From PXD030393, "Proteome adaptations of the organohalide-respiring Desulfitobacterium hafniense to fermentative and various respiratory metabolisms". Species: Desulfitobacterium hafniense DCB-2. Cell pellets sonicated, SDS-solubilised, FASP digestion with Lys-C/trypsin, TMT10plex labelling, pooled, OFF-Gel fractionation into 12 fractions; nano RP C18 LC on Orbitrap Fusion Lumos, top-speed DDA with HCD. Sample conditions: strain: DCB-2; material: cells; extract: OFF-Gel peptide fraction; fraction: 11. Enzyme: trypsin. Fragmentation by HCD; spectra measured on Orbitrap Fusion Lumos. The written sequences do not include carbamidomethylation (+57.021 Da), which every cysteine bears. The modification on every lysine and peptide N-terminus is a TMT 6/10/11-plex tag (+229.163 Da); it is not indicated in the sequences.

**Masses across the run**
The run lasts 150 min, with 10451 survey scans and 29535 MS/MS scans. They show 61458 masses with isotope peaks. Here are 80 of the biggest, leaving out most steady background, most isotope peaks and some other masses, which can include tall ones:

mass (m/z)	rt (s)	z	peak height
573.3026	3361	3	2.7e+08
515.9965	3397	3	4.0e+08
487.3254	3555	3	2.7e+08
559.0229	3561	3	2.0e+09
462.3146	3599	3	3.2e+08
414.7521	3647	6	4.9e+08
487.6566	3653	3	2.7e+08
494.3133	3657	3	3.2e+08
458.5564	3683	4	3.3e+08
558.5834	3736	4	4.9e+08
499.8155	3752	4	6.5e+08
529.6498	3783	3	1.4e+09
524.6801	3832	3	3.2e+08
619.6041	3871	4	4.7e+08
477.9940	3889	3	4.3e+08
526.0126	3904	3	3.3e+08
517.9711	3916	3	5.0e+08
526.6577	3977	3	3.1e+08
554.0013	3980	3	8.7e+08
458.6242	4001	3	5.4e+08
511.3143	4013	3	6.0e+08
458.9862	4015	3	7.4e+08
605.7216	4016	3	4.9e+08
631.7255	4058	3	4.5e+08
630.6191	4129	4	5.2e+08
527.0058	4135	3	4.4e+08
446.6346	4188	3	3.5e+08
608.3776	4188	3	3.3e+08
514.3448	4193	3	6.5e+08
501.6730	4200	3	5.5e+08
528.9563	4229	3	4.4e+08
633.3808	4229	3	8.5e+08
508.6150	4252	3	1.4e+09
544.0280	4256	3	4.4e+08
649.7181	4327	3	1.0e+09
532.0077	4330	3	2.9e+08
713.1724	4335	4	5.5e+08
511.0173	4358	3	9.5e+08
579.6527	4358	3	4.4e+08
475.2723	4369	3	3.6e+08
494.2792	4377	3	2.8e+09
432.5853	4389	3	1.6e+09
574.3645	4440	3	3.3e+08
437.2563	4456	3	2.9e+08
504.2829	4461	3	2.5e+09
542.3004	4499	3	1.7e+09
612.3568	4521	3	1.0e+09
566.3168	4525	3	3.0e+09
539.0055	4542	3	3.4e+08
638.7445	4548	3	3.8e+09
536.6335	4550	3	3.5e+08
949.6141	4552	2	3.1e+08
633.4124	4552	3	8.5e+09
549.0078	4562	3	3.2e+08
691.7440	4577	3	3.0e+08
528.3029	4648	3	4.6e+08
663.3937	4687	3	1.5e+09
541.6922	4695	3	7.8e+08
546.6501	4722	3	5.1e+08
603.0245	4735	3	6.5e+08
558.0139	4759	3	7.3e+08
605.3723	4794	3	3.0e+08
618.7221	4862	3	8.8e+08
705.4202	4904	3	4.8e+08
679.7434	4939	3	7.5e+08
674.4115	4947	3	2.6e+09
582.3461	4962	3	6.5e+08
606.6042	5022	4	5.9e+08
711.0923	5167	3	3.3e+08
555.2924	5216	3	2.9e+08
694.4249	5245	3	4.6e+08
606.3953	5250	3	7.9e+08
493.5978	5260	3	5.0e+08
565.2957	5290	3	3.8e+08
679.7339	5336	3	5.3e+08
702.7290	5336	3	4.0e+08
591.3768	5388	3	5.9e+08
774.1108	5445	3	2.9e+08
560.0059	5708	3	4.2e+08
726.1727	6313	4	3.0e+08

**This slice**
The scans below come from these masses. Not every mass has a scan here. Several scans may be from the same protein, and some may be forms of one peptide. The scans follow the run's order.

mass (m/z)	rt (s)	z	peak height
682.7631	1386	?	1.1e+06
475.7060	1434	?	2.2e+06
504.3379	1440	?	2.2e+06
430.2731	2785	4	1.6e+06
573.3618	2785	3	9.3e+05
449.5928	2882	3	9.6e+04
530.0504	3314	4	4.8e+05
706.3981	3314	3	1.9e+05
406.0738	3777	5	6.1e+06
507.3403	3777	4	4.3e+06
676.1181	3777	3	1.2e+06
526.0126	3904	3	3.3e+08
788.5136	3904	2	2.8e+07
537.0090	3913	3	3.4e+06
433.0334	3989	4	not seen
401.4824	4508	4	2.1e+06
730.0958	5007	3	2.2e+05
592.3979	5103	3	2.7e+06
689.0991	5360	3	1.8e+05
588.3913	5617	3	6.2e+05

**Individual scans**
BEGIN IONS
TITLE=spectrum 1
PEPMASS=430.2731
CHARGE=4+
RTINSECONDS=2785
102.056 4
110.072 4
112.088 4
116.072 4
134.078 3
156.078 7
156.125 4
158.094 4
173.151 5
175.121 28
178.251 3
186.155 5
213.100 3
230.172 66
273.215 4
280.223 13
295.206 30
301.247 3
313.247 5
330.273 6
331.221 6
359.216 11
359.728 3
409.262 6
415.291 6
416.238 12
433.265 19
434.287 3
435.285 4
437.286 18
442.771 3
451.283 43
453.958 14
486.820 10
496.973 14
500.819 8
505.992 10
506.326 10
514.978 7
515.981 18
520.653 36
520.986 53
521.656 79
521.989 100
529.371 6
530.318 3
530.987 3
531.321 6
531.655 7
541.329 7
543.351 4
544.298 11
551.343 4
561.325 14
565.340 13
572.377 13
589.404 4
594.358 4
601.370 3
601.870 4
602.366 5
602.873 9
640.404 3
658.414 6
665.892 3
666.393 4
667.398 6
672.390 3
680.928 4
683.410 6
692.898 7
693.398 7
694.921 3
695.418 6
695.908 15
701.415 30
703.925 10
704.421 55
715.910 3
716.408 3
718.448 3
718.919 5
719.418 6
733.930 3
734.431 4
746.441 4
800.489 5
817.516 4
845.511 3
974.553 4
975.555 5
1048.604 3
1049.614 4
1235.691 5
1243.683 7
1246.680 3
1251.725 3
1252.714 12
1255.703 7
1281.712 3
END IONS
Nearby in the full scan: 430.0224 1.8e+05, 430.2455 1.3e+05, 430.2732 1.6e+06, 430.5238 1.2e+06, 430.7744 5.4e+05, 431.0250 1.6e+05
Putative peptide: EGQKVEGKR
Estimated confidence: 0.99
Source protein: Glycine betaine methyltransferase (mtgB, Q24SP7)
Fragment ions: 175.121 [y(1)], 589.404 [y(3)], 295.206 [y(3)(2+)], 718.448 [y(4)], 359.728 [y(4)(2+)], 817.516 [y(5)], 409.262 [y(5)(2+)], 453.958 [y(8)(3+)], 359.216 [b(1)], 416.238 [b(2)], 544.298 [b(3)], 451.283 [b(4)(2+)], 500.819 [b(5)(2+)], 565.340 [b(6)(2+)], 158.094 [y(1)-NH3], 572.377 [y(3)-NH3], 701.415 [y(4)-NH3], 800.489 [y(5)-NH3], 442.771 [b(4)-NH3(2+)], 331.221 [a(1)], 543.351 [int(GQK)], 102.056 [E immonium], 112.088 [R-NH3 immonium], 230.172 [intact tag]

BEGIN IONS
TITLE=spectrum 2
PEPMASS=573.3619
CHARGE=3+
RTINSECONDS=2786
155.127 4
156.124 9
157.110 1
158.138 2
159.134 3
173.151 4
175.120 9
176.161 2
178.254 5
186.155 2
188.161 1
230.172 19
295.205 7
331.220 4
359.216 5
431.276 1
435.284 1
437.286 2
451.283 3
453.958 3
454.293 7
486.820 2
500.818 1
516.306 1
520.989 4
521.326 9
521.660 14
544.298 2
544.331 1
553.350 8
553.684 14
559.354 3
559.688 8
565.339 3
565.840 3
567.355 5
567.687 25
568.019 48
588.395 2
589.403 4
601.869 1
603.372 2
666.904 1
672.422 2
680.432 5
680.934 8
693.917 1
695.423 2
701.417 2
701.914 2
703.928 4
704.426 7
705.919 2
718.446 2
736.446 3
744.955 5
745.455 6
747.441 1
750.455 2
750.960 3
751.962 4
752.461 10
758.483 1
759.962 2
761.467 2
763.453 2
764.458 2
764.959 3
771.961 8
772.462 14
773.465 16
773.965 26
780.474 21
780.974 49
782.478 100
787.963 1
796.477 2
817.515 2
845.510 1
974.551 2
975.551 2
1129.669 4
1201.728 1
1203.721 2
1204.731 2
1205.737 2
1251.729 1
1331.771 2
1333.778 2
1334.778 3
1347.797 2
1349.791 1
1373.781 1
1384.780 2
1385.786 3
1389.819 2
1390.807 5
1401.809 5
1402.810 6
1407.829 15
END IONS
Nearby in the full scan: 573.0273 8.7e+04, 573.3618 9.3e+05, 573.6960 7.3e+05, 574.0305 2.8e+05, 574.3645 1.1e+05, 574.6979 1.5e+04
Same neutral mass as scan 1, at another charge and at about the same time. Recurring here: scan 1's b(5)(2+), b(6)(2+), y(1), y(3), y(3)(2+), y(4), y(5) and y(8)(3+).
Putative peptide: EGQKVEGKR
Estimated confidence: 0.99
Source protein: Glycine betaine methyltransferase (mtgB, Q24SP7)
Fragment ions: 175.120 [y(1)], 589.403 [y(3)], 295.205 [y(3)(2+)], 718.446 [y(4)], 817.515 [y(5)], 680.432 [y(8)(2+)], 453.958 [y(8)(3+)], 359.216 [b(1)], 544.298 [b(3)], 451.283 [b(4)(2+)], 500.818 [b(5)(2+)], 1129.669 [b(6)], 565.339 [b(6)(2+)], 157.110 [y(1)-H2O], 701.417 [y(4)-NH3], 331.220 [a(1)], 516.306 [a(3)], 567.355 [precursor-H2O(3+)], 567.687 [precursor-NH3(3+)], 230.172 [intact tag], 565.840 [b(6)(2+) M+1], 568.019 [precursor-NH3(3+) M+1], 680.934 [y(8)(2+) M+1]

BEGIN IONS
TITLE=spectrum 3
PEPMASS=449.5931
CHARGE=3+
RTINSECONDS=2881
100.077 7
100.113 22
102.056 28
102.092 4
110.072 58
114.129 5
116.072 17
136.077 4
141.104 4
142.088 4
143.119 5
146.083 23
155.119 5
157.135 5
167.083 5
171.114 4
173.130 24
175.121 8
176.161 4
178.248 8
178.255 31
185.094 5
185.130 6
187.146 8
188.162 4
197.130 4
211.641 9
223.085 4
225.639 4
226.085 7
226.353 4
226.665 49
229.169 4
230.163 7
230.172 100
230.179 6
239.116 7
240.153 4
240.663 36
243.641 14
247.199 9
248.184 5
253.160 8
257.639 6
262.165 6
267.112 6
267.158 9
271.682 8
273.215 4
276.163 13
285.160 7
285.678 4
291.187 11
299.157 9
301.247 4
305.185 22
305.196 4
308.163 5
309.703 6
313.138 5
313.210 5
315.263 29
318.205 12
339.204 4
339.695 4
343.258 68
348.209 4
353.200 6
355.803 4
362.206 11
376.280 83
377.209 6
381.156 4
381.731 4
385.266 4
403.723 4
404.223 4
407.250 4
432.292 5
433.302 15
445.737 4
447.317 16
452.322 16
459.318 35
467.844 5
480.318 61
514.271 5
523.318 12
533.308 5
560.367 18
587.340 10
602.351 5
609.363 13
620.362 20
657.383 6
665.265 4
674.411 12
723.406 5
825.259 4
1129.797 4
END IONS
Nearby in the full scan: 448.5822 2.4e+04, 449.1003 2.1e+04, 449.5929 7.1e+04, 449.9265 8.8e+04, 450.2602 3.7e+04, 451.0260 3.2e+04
Putative peptide: IHENTM[Oxidation]K
Estimated confidence: 0.95
Source protein: Glycine betaine methyltransferase (mtgB, Q24SP7)
Fragment ions: 376.280 [y(1)], 523.318 [y(2)], 262.165 [y(2)(2+)], 343.258 [b(1)], 480.318 [b(2)], 240.663 [b(2)(2+)], 609.363 [b(3)], 305.185 [b(3)(2+)], 723.406 [b(4)], 362.206 [b(4)(2+)], 459.318 [y(2)-CH4SO], 230.163 [y(2)-CH4SO(2+)], 560.367 [y(3)-CH4SO], 674.411 [y(4)-CH4SO], 353.200 [b(4)-H2O(2+)], 403.723 [b(5)-H2O(2+)], 315.263 [a(1)], 452.322 [a(2)], 381.156 [int(HEN)], 102.056 [E immonium], 110.072 [H immonium], 230.172 [intact tag], 404.223 [b(5)-H2O(2+) M+1]

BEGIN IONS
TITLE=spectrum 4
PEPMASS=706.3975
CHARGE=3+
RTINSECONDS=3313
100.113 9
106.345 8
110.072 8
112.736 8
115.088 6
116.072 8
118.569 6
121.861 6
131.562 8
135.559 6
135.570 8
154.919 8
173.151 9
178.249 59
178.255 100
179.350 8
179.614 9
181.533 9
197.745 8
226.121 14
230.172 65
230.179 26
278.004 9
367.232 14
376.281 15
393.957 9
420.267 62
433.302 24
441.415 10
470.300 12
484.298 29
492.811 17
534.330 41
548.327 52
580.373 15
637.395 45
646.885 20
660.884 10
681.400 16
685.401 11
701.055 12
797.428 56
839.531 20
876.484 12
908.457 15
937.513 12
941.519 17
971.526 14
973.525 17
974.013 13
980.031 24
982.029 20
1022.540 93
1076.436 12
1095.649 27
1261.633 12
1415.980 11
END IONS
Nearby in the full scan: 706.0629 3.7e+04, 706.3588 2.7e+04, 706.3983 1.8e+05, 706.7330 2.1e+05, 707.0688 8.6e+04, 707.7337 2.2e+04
Putative peptide: HKDQQPQCGFGK
Estimated confidence: 0.99
Source protein: Carbon monoxide dehydrogenase (Dhaf_3792, B8FRP8)
Fragment ions: 376.281 [y(1)], 433.302 [y(2)], 580.373 [y(3)], 637.395 [y(4)], 797.428 [y(5)], 1022.540 [y(7)], 367.232 [b(1)], 839.531 [b(3)], 420.267 [b(3)(2+)], 484.298 [b(4)(2+)], 1095.649 [b(5)], 548.327 [b(5)(2+)], 660.884 [b(7)(2+)], 908.457 [y(6)-NH3], 1261.633 [y(9)-NH3], 110.072 [H immonium], 230.172 [intact tag]

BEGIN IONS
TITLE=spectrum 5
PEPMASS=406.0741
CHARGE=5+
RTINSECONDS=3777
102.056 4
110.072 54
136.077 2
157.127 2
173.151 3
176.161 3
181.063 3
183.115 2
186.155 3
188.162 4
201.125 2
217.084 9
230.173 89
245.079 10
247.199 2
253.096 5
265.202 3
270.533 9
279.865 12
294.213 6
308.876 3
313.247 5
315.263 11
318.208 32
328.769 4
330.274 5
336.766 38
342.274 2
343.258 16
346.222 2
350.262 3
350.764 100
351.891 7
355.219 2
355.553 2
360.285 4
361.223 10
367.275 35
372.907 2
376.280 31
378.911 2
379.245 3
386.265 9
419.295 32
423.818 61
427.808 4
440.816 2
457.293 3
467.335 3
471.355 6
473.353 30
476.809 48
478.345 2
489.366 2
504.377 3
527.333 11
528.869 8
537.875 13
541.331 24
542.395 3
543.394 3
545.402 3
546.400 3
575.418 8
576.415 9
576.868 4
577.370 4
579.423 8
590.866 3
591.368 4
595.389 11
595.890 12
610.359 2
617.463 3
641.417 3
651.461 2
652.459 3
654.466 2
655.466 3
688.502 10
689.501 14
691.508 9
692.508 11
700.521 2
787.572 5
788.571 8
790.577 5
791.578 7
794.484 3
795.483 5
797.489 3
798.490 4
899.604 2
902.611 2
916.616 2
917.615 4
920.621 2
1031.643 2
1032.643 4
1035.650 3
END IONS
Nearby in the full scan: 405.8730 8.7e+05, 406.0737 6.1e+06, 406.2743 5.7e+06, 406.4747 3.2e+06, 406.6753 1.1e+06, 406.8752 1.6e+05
Putative peptide: IKHDEVLKK
Estimated confidence: 0.99
Source protein: Peptidase M16 domain protein (Dhaf_3667, B8FQZ7)
Fragment ions: 376.280 [y(1)], 367.275 [y(2)(2+)], 423.818 [y(3)(2+)], 473.353 [y(4)(2+)], 537.875 [y(5)(2+)], 595.389 [y(6)(2+)], 343.258 [b(1)], 700.521 [b(2)], 350.764 [b(2)(2+)], 419.295 [b(3)(2+)], 279.865 [b(3)(3+)], 476.809 [b(4)(2+)], 318.208 [b(4)(3+)], 541.331 [b(5)(2+)], 361.223 [b(5)(3+)], 590.866 [b(6)(2+)], 528.869 [y(5)-H2O(2+)], 315.263 [a(1)], 217.084 [int(DE-CO)], 245.079 [int(DE)], 253.096 [int(HD)], 471.355 [int(LK)], 610.359 [int(KHD)], 102.056 [E immonium], 110.072 [H immonium], 230.173 [intact tag], 591.368 [b(6)(2+) M+1], 595.890 [y(6)(2+) M+1]

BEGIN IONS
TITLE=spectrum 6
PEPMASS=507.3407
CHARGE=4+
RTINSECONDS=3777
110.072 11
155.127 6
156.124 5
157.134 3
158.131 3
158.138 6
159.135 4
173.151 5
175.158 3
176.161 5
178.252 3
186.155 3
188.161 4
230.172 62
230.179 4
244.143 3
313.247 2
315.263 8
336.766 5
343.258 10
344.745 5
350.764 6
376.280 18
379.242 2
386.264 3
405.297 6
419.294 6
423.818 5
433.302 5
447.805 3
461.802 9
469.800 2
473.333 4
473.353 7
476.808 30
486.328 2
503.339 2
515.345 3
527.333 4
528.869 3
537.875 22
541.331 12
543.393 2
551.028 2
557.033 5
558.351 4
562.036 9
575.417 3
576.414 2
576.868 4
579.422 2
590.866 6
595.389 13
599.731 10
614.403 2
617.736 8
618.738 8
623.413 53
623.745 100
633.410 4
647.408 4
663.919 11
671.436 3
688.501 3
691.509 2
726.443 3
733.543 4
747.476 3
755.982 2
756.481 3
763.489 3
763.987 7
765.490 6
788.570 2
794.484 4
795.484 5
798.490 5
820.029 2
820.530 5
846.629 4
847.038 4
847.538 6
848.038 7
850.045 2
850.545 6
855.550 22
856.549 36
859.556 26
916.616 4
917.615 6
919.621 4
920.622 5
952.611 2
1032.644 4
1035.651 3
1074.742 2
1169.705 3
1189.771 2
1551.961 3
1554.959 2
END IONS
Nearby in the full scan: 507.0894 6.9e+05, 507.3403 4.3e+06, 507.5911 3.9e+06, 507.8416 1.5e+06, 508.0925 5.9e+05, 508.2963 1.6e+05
The same neutral mass as scan 5, in a different charge state and at about the same time. Recurring here: that scan's b(4)(2+), b(5)(2+), b(6)(2+), y(1), y(3)(2+), y(4)(2+), y(5)(2+) and y(6)(2+).
Putative peptide: IKHDEVLKK
Estimated confidence: 0.99
Source protein: Peptidase M16 domain protein (Dhaf_3667, B8FQZ7)
Fragment ions: 376.280 [y(1)], 733.543 [y(2)], 846.629 [y(3)], 423.818 [y(3)(2+)], 473.353 [y(4)(2+)], 1074.742 [y(5)], 537.875 [y(5)(2+)], 1189.771 [y(6)], 595.389 [y(6)(2+)], 663.919 [y(7)(2+)], 562.036 [y(8)(3+)], 343.258 [b(1)], 350.764 [b(2)(2+)], 419.294 [b(3)(2+)], 952.611 [b(4)], 476.808 [b(4)(2+)], 541.331 [b(5)(2+)], 590.866 [b(6)(2+)], 647.408 [b(7)(2+)], 551.028 [b(8)(3+)], 528.869 [y(5)-H2O(2+)], 315.263 [a(1)], 110.072 [H immonium], 230.172 [intact tag]

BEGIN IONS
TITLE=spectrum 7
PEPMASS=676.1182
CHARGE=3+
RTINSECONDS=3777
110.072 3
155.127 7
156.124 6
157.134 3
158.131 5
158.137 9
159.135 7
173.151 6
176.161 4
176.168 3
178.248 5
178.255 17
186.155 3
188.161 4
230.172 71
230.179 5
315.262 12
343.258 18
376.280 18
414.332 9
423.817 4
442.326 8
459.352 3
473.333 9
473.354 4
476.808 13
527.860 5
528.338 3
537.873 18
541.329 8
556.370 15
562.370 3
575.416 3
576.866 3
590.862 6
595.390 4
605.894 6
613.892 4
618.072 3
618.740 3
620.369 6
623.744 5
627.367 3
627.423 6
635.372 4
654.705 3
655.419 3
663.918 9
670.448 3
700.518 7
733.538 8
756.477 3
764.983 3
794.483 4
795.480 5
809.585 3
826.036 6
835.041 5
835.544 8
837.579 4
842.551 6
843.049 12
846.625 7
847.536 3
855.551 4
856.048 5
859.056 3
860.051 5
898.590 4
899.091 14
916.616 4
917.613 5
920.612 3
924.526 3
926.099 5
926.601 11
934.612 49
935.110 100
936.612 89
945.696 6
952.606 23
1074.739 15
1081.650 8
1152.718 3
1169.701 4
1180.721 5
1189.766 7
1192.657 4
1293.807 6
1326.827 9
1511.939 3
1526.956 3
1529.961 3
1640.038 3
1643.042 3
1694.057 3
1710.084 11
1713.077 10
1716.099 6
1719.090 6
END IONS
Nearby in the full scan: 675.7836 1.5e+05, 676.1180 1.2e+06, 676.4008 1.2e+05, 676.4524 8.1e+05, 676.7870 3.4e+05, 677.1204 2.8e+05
The same neutral mass as scan 6, at another charge and at about the same time. Recurring here: scan 6's y(3), y(3)(2+), y(4)(2+), y(5), y(5)(2+), y(6), y(6)(2+) and y(7)(2+).
Putative peptide: IKHDEVLKK
Estimated confidence: 0.99
Source protein: Peptidase M16 domain protein (Dhaf_3667, B8FQZ7)
Fragment ions: 376.280 [y(1)], 733.538 [y(2)], 846.625 [y(3)], 423.817 [y(3)(2+)], 945.696 [y(4)], 473.354 [y(4)(2+)], 1074.739 [y(5)], 537.873 [y(5)(2+)], 1189.766 [y(6)], 595.390 [y(6)(2+)], 1326.827 [y(7)], 663.918 [y(7)(2+)], 842.551 [y(8)(2+)], 343.258 [b(1)], 700.518 [b(2)], 837.579 [b(3)], 952.606 [b(4)], 476.808 [b(4)(2+)], 1081.650 [b(5)], 541.329 [b(5)(2+)], 1180.721 [b(6)], 590.862 [b(6)(2+)], 1293.807 [b(7)], 826.036 [b(8)(2+)], 315.262 [a(1)], 809.585 [a(3)], 1152.718 [a(6)], 670.448 [precursor-NH3(3+)], 110.072 [H immonium], 230.172 [intact tag], 843.049 [y(8)(2+) M+1]

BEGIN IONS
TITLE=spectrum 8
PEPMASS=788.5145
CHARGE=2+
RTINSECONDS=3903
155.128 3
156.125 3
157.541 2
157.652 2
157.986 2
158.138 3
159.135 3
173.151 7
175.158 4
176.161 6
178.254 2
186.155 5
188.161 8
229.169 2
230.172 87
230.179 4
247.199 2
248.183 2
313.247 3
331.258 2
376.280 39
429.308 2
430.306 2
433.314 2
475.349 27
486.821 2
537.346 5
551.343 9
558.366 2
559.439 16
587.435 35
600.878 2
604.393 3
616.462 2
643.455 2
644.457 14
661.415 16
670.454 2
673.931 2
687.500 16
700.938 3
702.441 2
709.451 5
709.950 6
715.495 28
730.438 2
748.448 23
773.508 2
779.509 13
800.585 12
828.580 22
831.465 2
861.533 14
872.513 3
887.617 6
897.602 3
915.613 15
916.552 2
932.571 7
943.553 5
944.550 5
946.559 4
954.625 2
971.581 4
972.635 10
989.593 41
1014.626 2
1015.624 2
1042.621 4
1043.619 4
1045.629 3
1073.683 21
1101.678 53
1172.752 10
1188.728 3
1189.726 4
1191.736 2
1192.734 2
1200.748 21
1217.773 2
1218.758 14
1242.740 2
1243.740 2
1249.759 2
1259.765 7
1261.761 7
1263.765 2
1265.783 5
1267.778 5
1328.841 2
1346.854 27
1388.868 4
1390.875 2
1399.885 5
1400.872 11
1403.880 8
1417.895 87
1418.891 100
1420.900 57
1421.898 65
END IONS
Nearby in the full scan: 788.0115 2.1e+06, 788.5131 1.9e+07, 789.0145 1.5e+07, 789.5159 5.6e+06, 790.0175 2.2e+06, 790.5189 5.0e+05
Putative peptide: KGALSGEVK
Estimated confidence: 0.99
Source protein: PRC-barrel domain-containing protein (Dhaf_3061, B8G023)
Fragment ions: 376.280 [y(1)], 475.349 [y(2)], 604.393 [y(3)], 661.415 [y(4)], 748.448 [y(5)], 861.533 [y(6)], 932.571 [y(7)], 989.593 [y(8)], 587.435 [b(1)], 644.457 [b(2)], 715.495 [b(3)], 828.580 [b(4)], 915.613 [b(5)], 972.635 [b(6)], 486.821 [b(6)(2+)], 1101.678 [b(7)], 551.343 [b(7)(2+)], 1200.748 [b(8)], 600.878 [b(8)(2+)], 730.438 [y(5)-H2O], 971.581 [y(8)-H2O], 897.602 [b(5)-H2O], 954.625 [b(6)-H2O], 559.439 [a(1)], 616.462 [a(2)], 687.500 [a(3)], 800.585 [a(4)], 887.617 [a(5)], 1073.683 [a(7)], 1172.752 [a(8)], 779.509 [precursor-H2O(2+)], 230.172 [intact tag]

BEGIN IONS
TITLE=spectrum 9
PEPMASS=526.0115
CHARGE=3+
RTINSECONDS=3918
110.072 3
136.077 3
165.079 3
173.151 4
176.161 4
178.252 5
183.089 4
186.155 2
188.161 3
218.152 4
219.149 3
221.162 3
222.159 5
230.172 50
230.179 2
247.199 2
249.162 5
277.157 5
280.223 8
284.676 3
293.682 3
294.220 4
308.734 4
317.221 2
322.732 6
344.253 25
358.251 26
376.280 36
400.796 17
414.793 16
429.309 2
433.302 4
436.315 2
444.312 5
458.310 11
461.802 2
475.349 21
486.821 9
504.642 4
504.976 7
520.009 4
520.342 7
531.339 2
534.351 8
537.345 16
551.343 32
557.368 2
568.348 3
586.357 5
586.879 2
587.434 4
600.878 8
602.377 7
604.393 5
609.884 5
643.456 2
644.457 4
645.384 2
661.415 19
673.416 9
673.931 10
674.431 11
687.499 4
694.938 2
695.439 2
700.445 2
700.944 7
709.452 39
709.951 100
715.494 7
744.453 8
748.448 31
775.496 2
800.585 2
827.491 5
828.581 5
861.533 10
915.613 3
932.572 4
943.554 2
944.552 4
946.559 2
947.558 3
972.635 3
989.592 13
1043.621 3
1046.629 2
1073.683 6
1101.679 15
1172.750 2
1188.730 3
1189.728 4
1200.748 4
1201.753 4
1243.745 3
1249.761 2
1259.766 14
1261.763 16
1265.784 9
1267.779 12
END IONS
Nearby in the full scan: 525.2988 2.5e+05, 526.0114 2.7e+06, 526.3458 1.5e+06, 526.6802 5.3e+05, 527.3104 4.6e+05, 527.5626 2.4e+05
The same neutral mass as scan 8, at another charge and at about the same time. Recurring here: that scan's y(1), y(2), y(3), y(4), y(5), y(6), y(7) and y(8).
Putative peptide: KGALSGEVK
Estimated confidence: 0.99
Source protein: PRC-barrel domain-containing protein (Dhaf_3061, B8G023)
Fragment ions: 376.280 [y(1)], 475.349 [y(2)], 604.393 [y(3)], 661.415 [y(4)], 748.448 [y(5)], 861.533 [y(6)], 932.572 [y(7)], 989.592 [y(8)], 587.434 [b(1)], 294.220 [b(1)(2+)], 644.457 [b(2)], 322.732 [b(2)(2+)], 715.494 [b(3)], 358.251 [b(3)(2+)], 828.581 [b(4)], 414.793 [b(4)(2+)], 915.613 [b(5)], 458.310 [b(5)(2+)], 972.635 [b(6)], 486.821 [b(6)(2+)], 1101.679 [b(7)], 551.343 [b(7)(2+)], 1200.748 [b(8)], 600.878 [b(8)(2+)], 687.499 [a(3)], 800.585 [a(4)], 1073.683 [a(7)], 1172.750 [a(8)], 520.009 [precursor-H2O(3+)], 230.172 [intact tag], 520.342 [precursor-H2O(3+) M+1], 1201.753 [b(8) M+1]

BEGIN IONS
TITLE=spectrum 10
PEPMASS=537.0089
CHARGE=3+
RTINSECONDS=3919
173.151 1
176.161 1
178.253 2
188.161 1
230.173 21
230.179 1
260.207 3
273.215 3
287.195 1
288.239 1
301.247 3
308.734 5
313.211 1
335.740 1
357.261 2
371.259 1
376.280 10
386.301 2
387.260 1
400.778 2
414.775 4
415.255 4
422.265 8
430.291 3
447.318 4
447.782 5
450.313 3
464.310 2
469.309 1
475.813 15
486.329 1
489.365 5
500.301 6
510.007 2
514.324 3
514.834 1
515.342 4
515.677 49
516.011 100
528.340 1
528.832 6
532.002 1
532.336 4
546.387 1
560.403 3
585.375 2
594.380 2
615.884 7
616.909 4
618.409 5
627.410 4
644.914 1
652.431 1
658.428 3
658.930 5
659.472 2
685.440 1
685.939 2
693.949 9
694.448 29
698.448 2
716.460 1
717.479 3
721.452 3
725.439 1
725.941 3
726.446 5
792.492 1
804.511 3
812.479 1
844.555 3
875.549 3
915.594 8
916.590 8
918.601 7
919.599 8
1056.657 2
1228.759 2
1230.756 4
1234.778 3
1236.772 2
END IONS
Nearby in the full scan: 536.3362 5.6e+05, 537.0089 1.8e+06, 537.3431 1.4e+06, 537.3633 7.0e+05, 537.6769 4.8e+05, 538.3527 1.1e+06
Putative peptide: M[Oxidation]KASVEIK
Estimated confidence: 0.90
Source protein: PRC-barrel domain-containing protein (Dhaf_3061, B8G023)
Fragment ions: 376.280 [y(1)], 489.365 [y(2)], 618.409 [y(3)], 717.479 [y(4)], 804.511 [y(5)], 875.549 [y(6)], 616.909 [y(7)(2+)], 716.460 [b(2)-H2O], 1056.657 [b(6)-CH4SO], 515.677 [precursor-CH4SO(3+)], 230.173 [intact tag]

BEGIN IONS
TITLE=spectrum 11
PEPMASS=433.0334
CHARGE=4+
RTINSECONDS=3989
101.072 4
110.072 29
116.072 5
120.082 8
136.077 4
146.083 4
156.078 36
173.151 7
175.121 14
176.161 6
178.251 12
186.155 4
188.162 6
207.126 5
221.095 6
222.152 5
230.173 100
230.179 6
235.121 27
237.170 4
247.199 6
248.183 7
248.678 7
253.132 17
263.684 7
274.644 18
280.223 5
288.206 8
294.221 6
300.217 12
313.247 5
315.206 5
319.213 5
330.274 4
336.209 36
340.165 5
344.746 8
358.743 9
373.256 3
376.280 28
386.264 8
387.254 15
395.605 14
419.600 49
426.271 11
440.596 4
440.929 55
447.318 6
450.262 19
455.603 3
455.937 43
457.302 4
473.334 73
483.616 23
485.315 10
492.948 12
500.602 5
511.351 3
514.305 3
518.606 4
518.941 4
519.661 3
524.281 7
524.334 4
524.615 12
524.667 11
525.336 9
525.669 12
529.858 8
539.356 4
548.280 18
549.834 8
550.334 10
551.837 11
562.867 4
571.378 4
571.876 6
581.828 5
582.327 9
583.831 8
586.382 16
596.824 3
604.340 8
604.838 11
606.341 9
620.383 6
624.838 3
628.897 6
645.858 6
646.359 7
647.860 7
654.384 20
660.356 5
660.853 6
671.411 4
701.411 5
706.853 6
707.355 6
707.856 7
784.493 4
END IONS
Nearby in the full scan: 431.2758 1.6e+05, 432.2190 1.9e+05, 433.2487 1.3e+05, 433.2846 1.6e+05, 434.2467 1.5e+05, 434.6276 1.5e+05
Putative peptide: GRLDIKDPK
Estimated confidence: 0.75
Source protein: Transcriptional regulator, Crp/Fnr family (Dhaf_1507, B8FP34), if the peptide is right
Fragment ions: 376.280 [y(1)], 473.334 [y(2)], 237.170 [y(2)(2+)], 529.858 [y(5)(2+)], 222.152 [b(2)(2+)], 671.411 [b(4)], 336.209 [b(4)(2+)], 784.493 [b(5)], 571.378 [b(6)(2+)], 628.897 [b(7)(2+)], 419.600 [b(7)(3+)], 426.271 [b(2)-NH3], 539.356 [b(3)-NH3], 654.384 [b(4)-NH3], 562.867 [b(6)-NH3(2+)], 620.383 [b(7)-NH3(2+)], 586.382 [int(DIK)], 701.411 [int(DIKD)], 230.173 [intact tag], 571.876 [b(6)(2+) M+1]

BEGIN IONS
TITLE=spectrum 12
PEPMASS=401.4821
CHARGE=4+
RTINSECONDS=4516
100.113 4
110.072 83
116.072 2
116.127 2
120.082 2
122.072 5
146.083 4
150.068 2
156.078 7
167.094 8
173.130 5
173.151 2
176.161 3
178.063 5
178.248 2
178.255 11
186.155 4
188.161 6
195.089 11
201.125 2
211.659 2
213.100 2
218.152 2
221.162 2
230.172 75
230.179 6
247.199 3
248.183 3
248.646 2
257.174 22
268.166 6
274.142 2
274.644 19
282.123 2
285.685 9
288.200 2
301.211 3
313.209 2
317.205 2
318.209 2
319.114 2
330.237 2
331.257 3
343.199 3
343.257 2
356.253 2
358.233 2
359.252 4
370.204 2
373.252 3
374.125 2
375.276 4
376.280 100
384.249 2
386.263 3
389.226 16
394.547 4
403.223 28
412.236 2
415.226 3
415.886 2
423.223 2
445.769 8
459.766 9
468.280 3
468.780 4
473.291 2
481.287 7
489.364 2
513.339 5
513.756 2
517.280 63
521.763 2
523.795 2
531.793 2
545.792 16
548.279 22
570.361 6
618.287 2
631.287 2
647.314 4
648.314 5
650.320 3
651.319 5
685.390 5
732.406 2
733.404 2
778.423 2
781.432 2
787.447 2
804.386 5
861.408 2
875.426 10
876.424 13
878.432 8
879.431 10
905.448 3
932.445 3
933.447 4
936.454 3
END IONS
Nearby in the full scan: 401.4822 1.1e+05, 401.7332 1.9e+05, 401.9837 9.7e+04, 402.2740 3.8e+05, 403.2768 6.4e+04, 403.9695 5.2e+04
Putative peptide: IDFVVDDGHK
Estimated confidence: 0.98
Source protein: ATPase (Dhaf_3692, B8FR21)
Fragment ions: 376.280 [y(1)], 513.339 [y(2)], 257.174 [y(2)(2+)], 570.361 [y(3)], 285.685 [y(3)(2+)], 685.390 [y(4)], 343.199 [y(4)(2+)], 343.257 [b(1)], 359.252 [y(1)-NH3], 110.072 [H immonium], 120.082 [F immonium], 230.172 [intact tag]

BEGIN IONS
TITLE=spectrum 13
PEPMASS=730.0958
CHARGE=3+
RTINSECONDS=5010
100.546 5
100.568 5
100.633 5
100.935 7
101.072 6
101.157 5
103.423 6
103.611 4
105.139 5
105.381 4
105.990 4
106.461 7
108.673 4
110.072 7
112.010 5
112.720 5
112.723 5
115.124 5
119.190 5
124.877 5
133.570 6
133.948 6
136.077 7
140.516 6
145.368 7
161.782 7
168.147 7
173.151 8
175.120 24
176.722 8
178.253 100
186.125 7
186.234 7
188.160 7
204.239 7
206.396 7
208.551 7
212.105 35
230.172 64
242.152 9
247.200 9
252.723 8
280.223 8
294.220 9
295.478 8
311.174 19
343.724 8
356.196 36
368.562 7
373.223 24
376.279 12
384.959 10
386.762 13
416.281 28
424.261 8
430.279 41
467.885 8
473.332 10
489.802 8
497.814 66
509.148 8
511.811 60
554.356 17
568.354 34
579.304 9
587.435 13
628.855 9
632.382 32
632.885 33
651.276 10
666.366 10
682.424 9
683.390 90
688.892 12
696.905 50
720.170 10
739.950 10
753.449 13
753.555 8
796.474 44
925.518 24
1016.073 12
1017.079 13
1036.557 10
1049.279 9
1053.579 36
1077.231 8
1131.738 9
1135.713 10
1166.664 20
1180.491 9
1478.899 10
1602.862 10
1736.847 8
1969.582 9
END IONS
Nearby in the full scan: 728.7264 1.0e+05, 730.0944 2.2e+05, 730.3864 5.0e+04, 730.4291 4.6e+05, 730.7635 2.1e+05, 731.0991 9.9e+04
Putative peptide: KANSYLQELPNVPTR
Estimated confidence: 0.99
Source protein: Polyprenyl synthetase (Dhaf_3361, B8G2M9)
Fragment ions: 175.120 [y(1)], 373.223 [y(3)], 683.390 [y(6)], 796.474 [y(7)], 925.518 [y(8)], 1053.579 [y(9)], 1166.664 [y(10)], 587.435 [b(1)], 294.220 [b(1)(2+)], 386.762 [b(3)(2+)], 430.279 [b(4)(2+)], 511.811 [b(5)(2+)], 568.354 [b(6)(2+)], 632.382 [b(7)(2+)], 696.905 [b(8)(2+)], 753.449 [b(9)(2+)], 356.196 [y(3)-NH3], 666.366 [y(6)-NH3], 1036.557 [y(9)-NH3], 212.105 [int(PN)], 242.152 [int(LQ)], 311.174 [int(PNV)], 424.261 [int(LPNV)], 101.072 [Q immonium], 136.077 [Y immonium], 230.172 [intact tag], 632.885 [b(7)(2+) M+1]

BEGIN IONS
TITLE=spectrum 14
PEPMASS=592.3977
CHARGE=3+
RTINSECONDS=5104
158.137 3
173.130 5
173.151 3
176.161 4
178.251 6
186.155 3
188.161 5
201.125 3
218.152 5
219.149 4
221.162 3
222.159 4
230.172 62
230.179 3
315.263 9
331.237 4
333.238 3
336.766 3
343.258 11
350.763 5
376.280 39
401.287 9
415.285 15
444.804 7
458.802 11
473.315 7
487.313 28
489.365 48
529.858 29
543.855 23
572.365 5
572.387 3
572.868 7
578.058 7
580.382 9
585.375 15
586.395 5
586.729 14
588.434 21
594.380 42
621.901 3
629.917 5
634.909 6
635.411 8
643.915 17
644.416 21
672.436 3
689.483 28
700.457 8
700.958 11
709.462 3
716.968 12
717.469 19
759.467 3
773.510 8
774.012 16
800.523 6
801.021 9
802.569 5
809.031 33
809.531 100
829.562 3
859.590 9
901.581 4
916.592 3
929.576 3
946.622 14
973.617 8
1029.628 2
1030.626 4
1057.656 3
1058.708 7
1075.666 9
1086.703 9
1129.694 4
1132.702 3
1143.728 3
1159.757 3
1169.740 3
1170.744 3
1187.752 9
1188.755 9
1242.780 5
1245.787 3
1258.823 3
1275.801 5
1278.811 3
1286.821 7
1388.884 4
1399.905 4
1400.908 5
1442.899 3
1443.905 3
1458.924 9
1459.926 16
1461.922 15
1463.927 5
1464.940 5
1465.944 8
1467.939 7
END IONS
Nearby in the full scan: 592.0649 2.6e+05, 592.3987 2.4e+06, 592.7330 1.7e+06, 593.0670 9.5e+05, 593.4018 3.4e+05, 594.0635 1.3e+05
Putative peptide: IKESGLTVLK
Estimated confidence: 0.99
Source protein: Flavin reductase like domain-containing protein (Dhaf_2545, B8FV63)
Fragment ions: 376.280 [y(1)], 489.365 [y(2)], 588.434 [y(3)], 689.483 [y(4)], 802.569 [y(5)], 859.590 [y(6)], 946.622 [y(7)], 1075.666 [y(8)], 716.968 [y(9)(2+)], 343.258 [b(1)], 350.763 [b(2)(2+)], 829.562 [b(3)], 415.285 [b(3)(2+)], 916.592 [b(4)], 458.802 [b(4)(2+)], 973.617 [b(5)], 487.313 [b(5)(2+)], 1086.703 [b(6)], 543.855 [b(6)(2+)], 1187.752 [b(7)], 594.380 [b(7)(2+)], 1286.821 [b(8)], 643.915 [b(8)(2+)], 1399.905 [b(9)], 700.457 [b(9)(2+)], 1057.656 [y(8)-H2O], 1169.740 [b(7)-H2O], 585.375 [b(7)-H2O(2+)], 634.909 [b(8)-H2O(2+)], 315.263 [a(1)], 1058.708 [a(6)], 1159.757 [a(7)], 1258.823 [a(8)], 586.395 [precursor-H2O(3+)], 173.130 [int(TV-CO)], 201.125 [int(TV)], 230.172 [intact tag], 635.411 [b(8)-H2O(2+) M+1], 644.416 [b(8)(2+) M+1], 700.958 [b(9)(2+) M+1], 717.469 [y(9)(2+) M+1], 1170.744 [b(7)-H2O M+1], 1188.755 [b(7) M+1], 1400.908 [b(9) M+1]

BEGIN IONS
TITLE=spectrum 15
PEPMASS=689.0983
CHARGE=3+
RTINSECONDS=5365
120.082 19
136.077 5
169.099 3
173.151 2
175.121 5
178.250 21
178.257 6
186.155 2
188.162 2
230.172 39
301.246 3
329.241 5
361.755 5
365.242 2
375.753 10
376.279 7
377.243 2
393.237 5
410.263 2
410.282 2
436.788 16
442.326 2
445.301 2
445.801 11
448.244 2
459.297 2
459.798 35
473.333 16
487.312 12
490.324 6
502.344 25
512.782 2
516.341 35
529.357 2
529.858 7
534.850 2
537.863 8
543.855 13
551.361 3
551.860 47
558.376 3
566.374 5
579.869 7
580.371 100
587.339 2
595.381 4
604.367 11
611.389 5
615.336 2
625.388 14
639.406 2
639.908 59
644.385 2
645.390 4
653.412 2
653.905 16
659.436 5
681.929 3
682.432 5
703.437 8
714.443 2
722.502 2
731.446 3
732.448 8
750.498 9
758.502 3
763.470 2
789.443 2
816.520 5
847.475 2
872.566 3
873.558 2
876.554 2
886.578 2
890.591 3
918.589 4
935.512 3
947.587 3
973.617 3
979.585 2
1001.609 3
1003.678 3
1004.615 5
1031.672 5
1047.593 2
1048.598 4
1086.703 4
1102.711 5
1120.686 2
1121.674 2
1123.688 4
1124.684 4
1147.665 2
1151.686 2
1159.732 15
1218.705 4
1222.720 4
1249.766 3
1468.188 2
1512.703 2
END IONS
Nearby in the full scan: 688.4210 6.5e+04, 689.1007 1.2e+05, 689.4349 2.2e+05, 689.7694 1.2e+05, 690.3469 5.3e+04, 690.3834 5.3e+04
Putative peptide: KIGDTLYLVNNK
Estimated confidence: 0.99
Source protein: Secreted protein (Dhaf_3465, B8FQ22)
Fragment ions: 376.279 [y(1)], 490.324 [y(2)], 604.367 [y(3)], 703.437 [y(4)], 816.520 [y(5)], 979.585 [y(6)], 872.566 [b(4)], 436.788 [b(4)(2+)], 973.617 [b(5)], 487.312 [b(5)(2+)], 1086.703 [b(6)], 543.855 [b(6)(2+)], 1249.766 [b(7)], 625.388 [b(7)(2+)], 681.929 [b(8)(2+)], 587.339 [y(3)-NH3], 534.850 [b(6)-H2O(2+)], 136.077 [Y immonium], 230.172 [intact tag], 682.432 [b(8)(2+) M+1]

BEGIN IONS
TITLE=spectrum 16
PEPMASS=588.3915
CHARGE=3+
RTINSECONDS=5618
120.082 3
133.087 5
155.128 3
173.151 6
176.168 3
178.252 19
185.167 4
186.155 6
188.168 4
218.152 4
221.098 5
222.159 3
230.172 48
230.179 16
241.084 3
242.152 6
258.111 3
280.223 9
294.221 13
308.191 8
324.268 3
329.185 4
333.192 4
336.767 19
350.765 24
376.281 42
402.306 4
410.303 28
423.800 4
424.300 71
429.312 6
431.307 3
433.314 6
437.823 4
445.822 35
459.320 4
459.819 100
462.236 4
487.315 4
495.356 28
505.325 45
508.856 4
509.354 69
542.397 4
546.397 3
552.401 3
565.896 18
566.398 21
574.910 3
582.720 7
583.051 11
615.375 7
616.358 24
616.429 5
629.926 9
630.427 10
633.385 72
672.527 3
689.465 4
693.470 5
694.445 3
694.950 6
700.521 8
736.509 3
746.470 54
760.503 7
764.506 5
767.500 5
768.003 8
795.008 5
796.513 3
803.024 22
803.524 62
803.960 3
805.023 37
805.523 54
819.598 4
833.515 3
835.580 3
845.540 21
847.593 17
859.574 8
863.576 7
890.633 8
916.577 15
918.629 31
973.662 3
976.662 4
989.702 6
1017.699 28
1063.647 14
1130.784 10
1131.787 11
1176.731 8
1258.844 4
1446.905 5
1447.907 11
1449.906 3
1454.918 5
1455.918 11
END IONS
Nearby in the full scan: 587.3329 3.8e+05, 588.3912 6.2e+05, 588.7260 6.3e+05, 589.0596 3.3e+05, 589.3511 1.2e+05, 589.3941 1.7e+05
Putative peptide: KLFAVIQEK
Estimated confidence: 0.99
Source protein: Carbon monoxide dehydrogenase (Dhaf_3792, B8FRP8)
Fragment ions: 376.281 [y(1)], 505.325 [y(2)], 633.385 [y(3)], 746.470 [y(4)], 845.540 [y(5)], 916.577 [y(6)], 1063.647 [y(7)], 1176.731 [y(8)], 294.221 [b(1)(2+)], 700.521 [b(2)], 350.765 [b(2)(2+)], 847.593 [b(3)], 424.300 [b(3)(2+)], 918.629 [b(4)], 459.819 [b(4)(2+)], 1017.699 [b(5)], 509.354 [b(5)(2+)], 1130.784 [b(6)], 565.896 [b(6)(2+)], 1258.844 [b(7)], 629.926 [b(7)(2+)], 694.445 [b(8)(2+)], 487.315 [y(2)-H2O], 615.375 [y(3)-H2O], 616.358 [y(3)-NH3], 308.191 [y(3)-H2O(2+)], 672.527 [a(2)], 819.598 [a(3)], 890.633 [a(4)], 989.702 [a(5)], 582.720 [precursor-NH3(3+)], 242.152 [int(IQ)], 258.111 [int(QE)], 120.082 [F immonium], 230.172 [intact tag], 566.398 [b(6)(2+) M+1], 583.051 [precursor-NH3(3+) M+1], 630.427 [b(7)(2+) M+1], 1131.787 [b(6) M+1]

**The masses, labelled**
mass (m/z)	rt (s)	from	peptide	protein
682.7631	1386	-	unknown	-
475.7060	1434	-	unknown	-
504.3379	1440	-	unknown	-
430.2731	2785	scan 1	EGQKVEGKR	mtgB
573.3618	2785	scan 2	EGQKVEGKR	mtgB
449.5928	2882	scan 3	IHENTM[Oxidation]K	mtgB
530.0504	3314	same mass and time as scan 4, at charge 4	HKDQQPQCGFGK	Carbon monoxide dehydrogenase (B8FRP8)
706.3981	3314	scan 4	HKDQQPQCGFGK	Carbon monoxide dehydrogenase (B8FRP8)
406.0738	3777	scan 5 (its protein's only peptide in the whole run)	IKHDEVLKK	Peptidase M16 domain protein (B8FQZ7) (rests on one peptide)
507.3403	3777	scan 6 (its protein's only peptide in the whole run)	IKHDEVLKK	Peptidase M16 domain protein (B8FQZ7) (rests on one peptide)
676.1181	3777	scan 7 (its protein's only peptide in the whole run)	IKHDEVLKK	Peptidase M16 domain protein (B8FQZ7) (rests on one peptide)
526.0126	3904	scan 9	KGALSGEVK	PRC-barrel domain-containing protein (B8G023)
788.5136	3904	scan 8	KGALSGEVK	PRC-barrel domain-containing protein (B8G023)
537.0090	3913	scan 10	M[Oxidation]KASVEIK	PRC-barrel domain-containing protein (B8G023)
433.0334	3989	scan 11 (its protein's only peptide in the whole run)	GRLDIKDPK (uncertain)	Transcriptional regulator, Crp/Fnr family (B8FP34), if the peptide is right (rests on one peptide)
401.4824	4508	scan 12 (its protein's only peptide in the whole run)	IDFVVDDGHK	ATPase (B8FR21) (rests on one peptide)
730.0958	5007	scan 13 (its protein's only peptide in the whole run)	KANSYLQELPNVPTR	Polyprenyl synthetase (B8G2M9) (rests on one peptide)
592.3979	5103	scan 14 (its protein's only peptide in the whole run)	IKESGLTVLK	Flavin reductase like domain-containing protein (B8FV63) (rests on one peptide)
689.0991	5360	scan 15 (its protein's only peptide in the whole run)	KIGDTLYLVNNK	Secreted protein (B8FQ22) (rests on one peptide)
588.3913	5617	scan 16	KLFAVIQEK	Carbon monoxide dehydrogenase (B8FRP8)

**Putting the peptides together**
- Scans 1, 2 and 3: 2 peptides of Glycine betaine methyltransferase (mtgB, Q24SP7). These scans cover residues 19-25 and 46-54 of its 479 residues.
- Scans 4 and 16: 2 peptides of Carbon monoxide dehydrogenase (Dhaf_3792, B8FRP8). These scans cover residues 30-41 and 621-629 of its 635 residues.
- Scans 8, 9 and 10: 2 peptides of PRC-barrel domain-containing protein (Dhaf_3061, B8G023). These scans cover residues 1-8 and 102-110 of its 268 residues.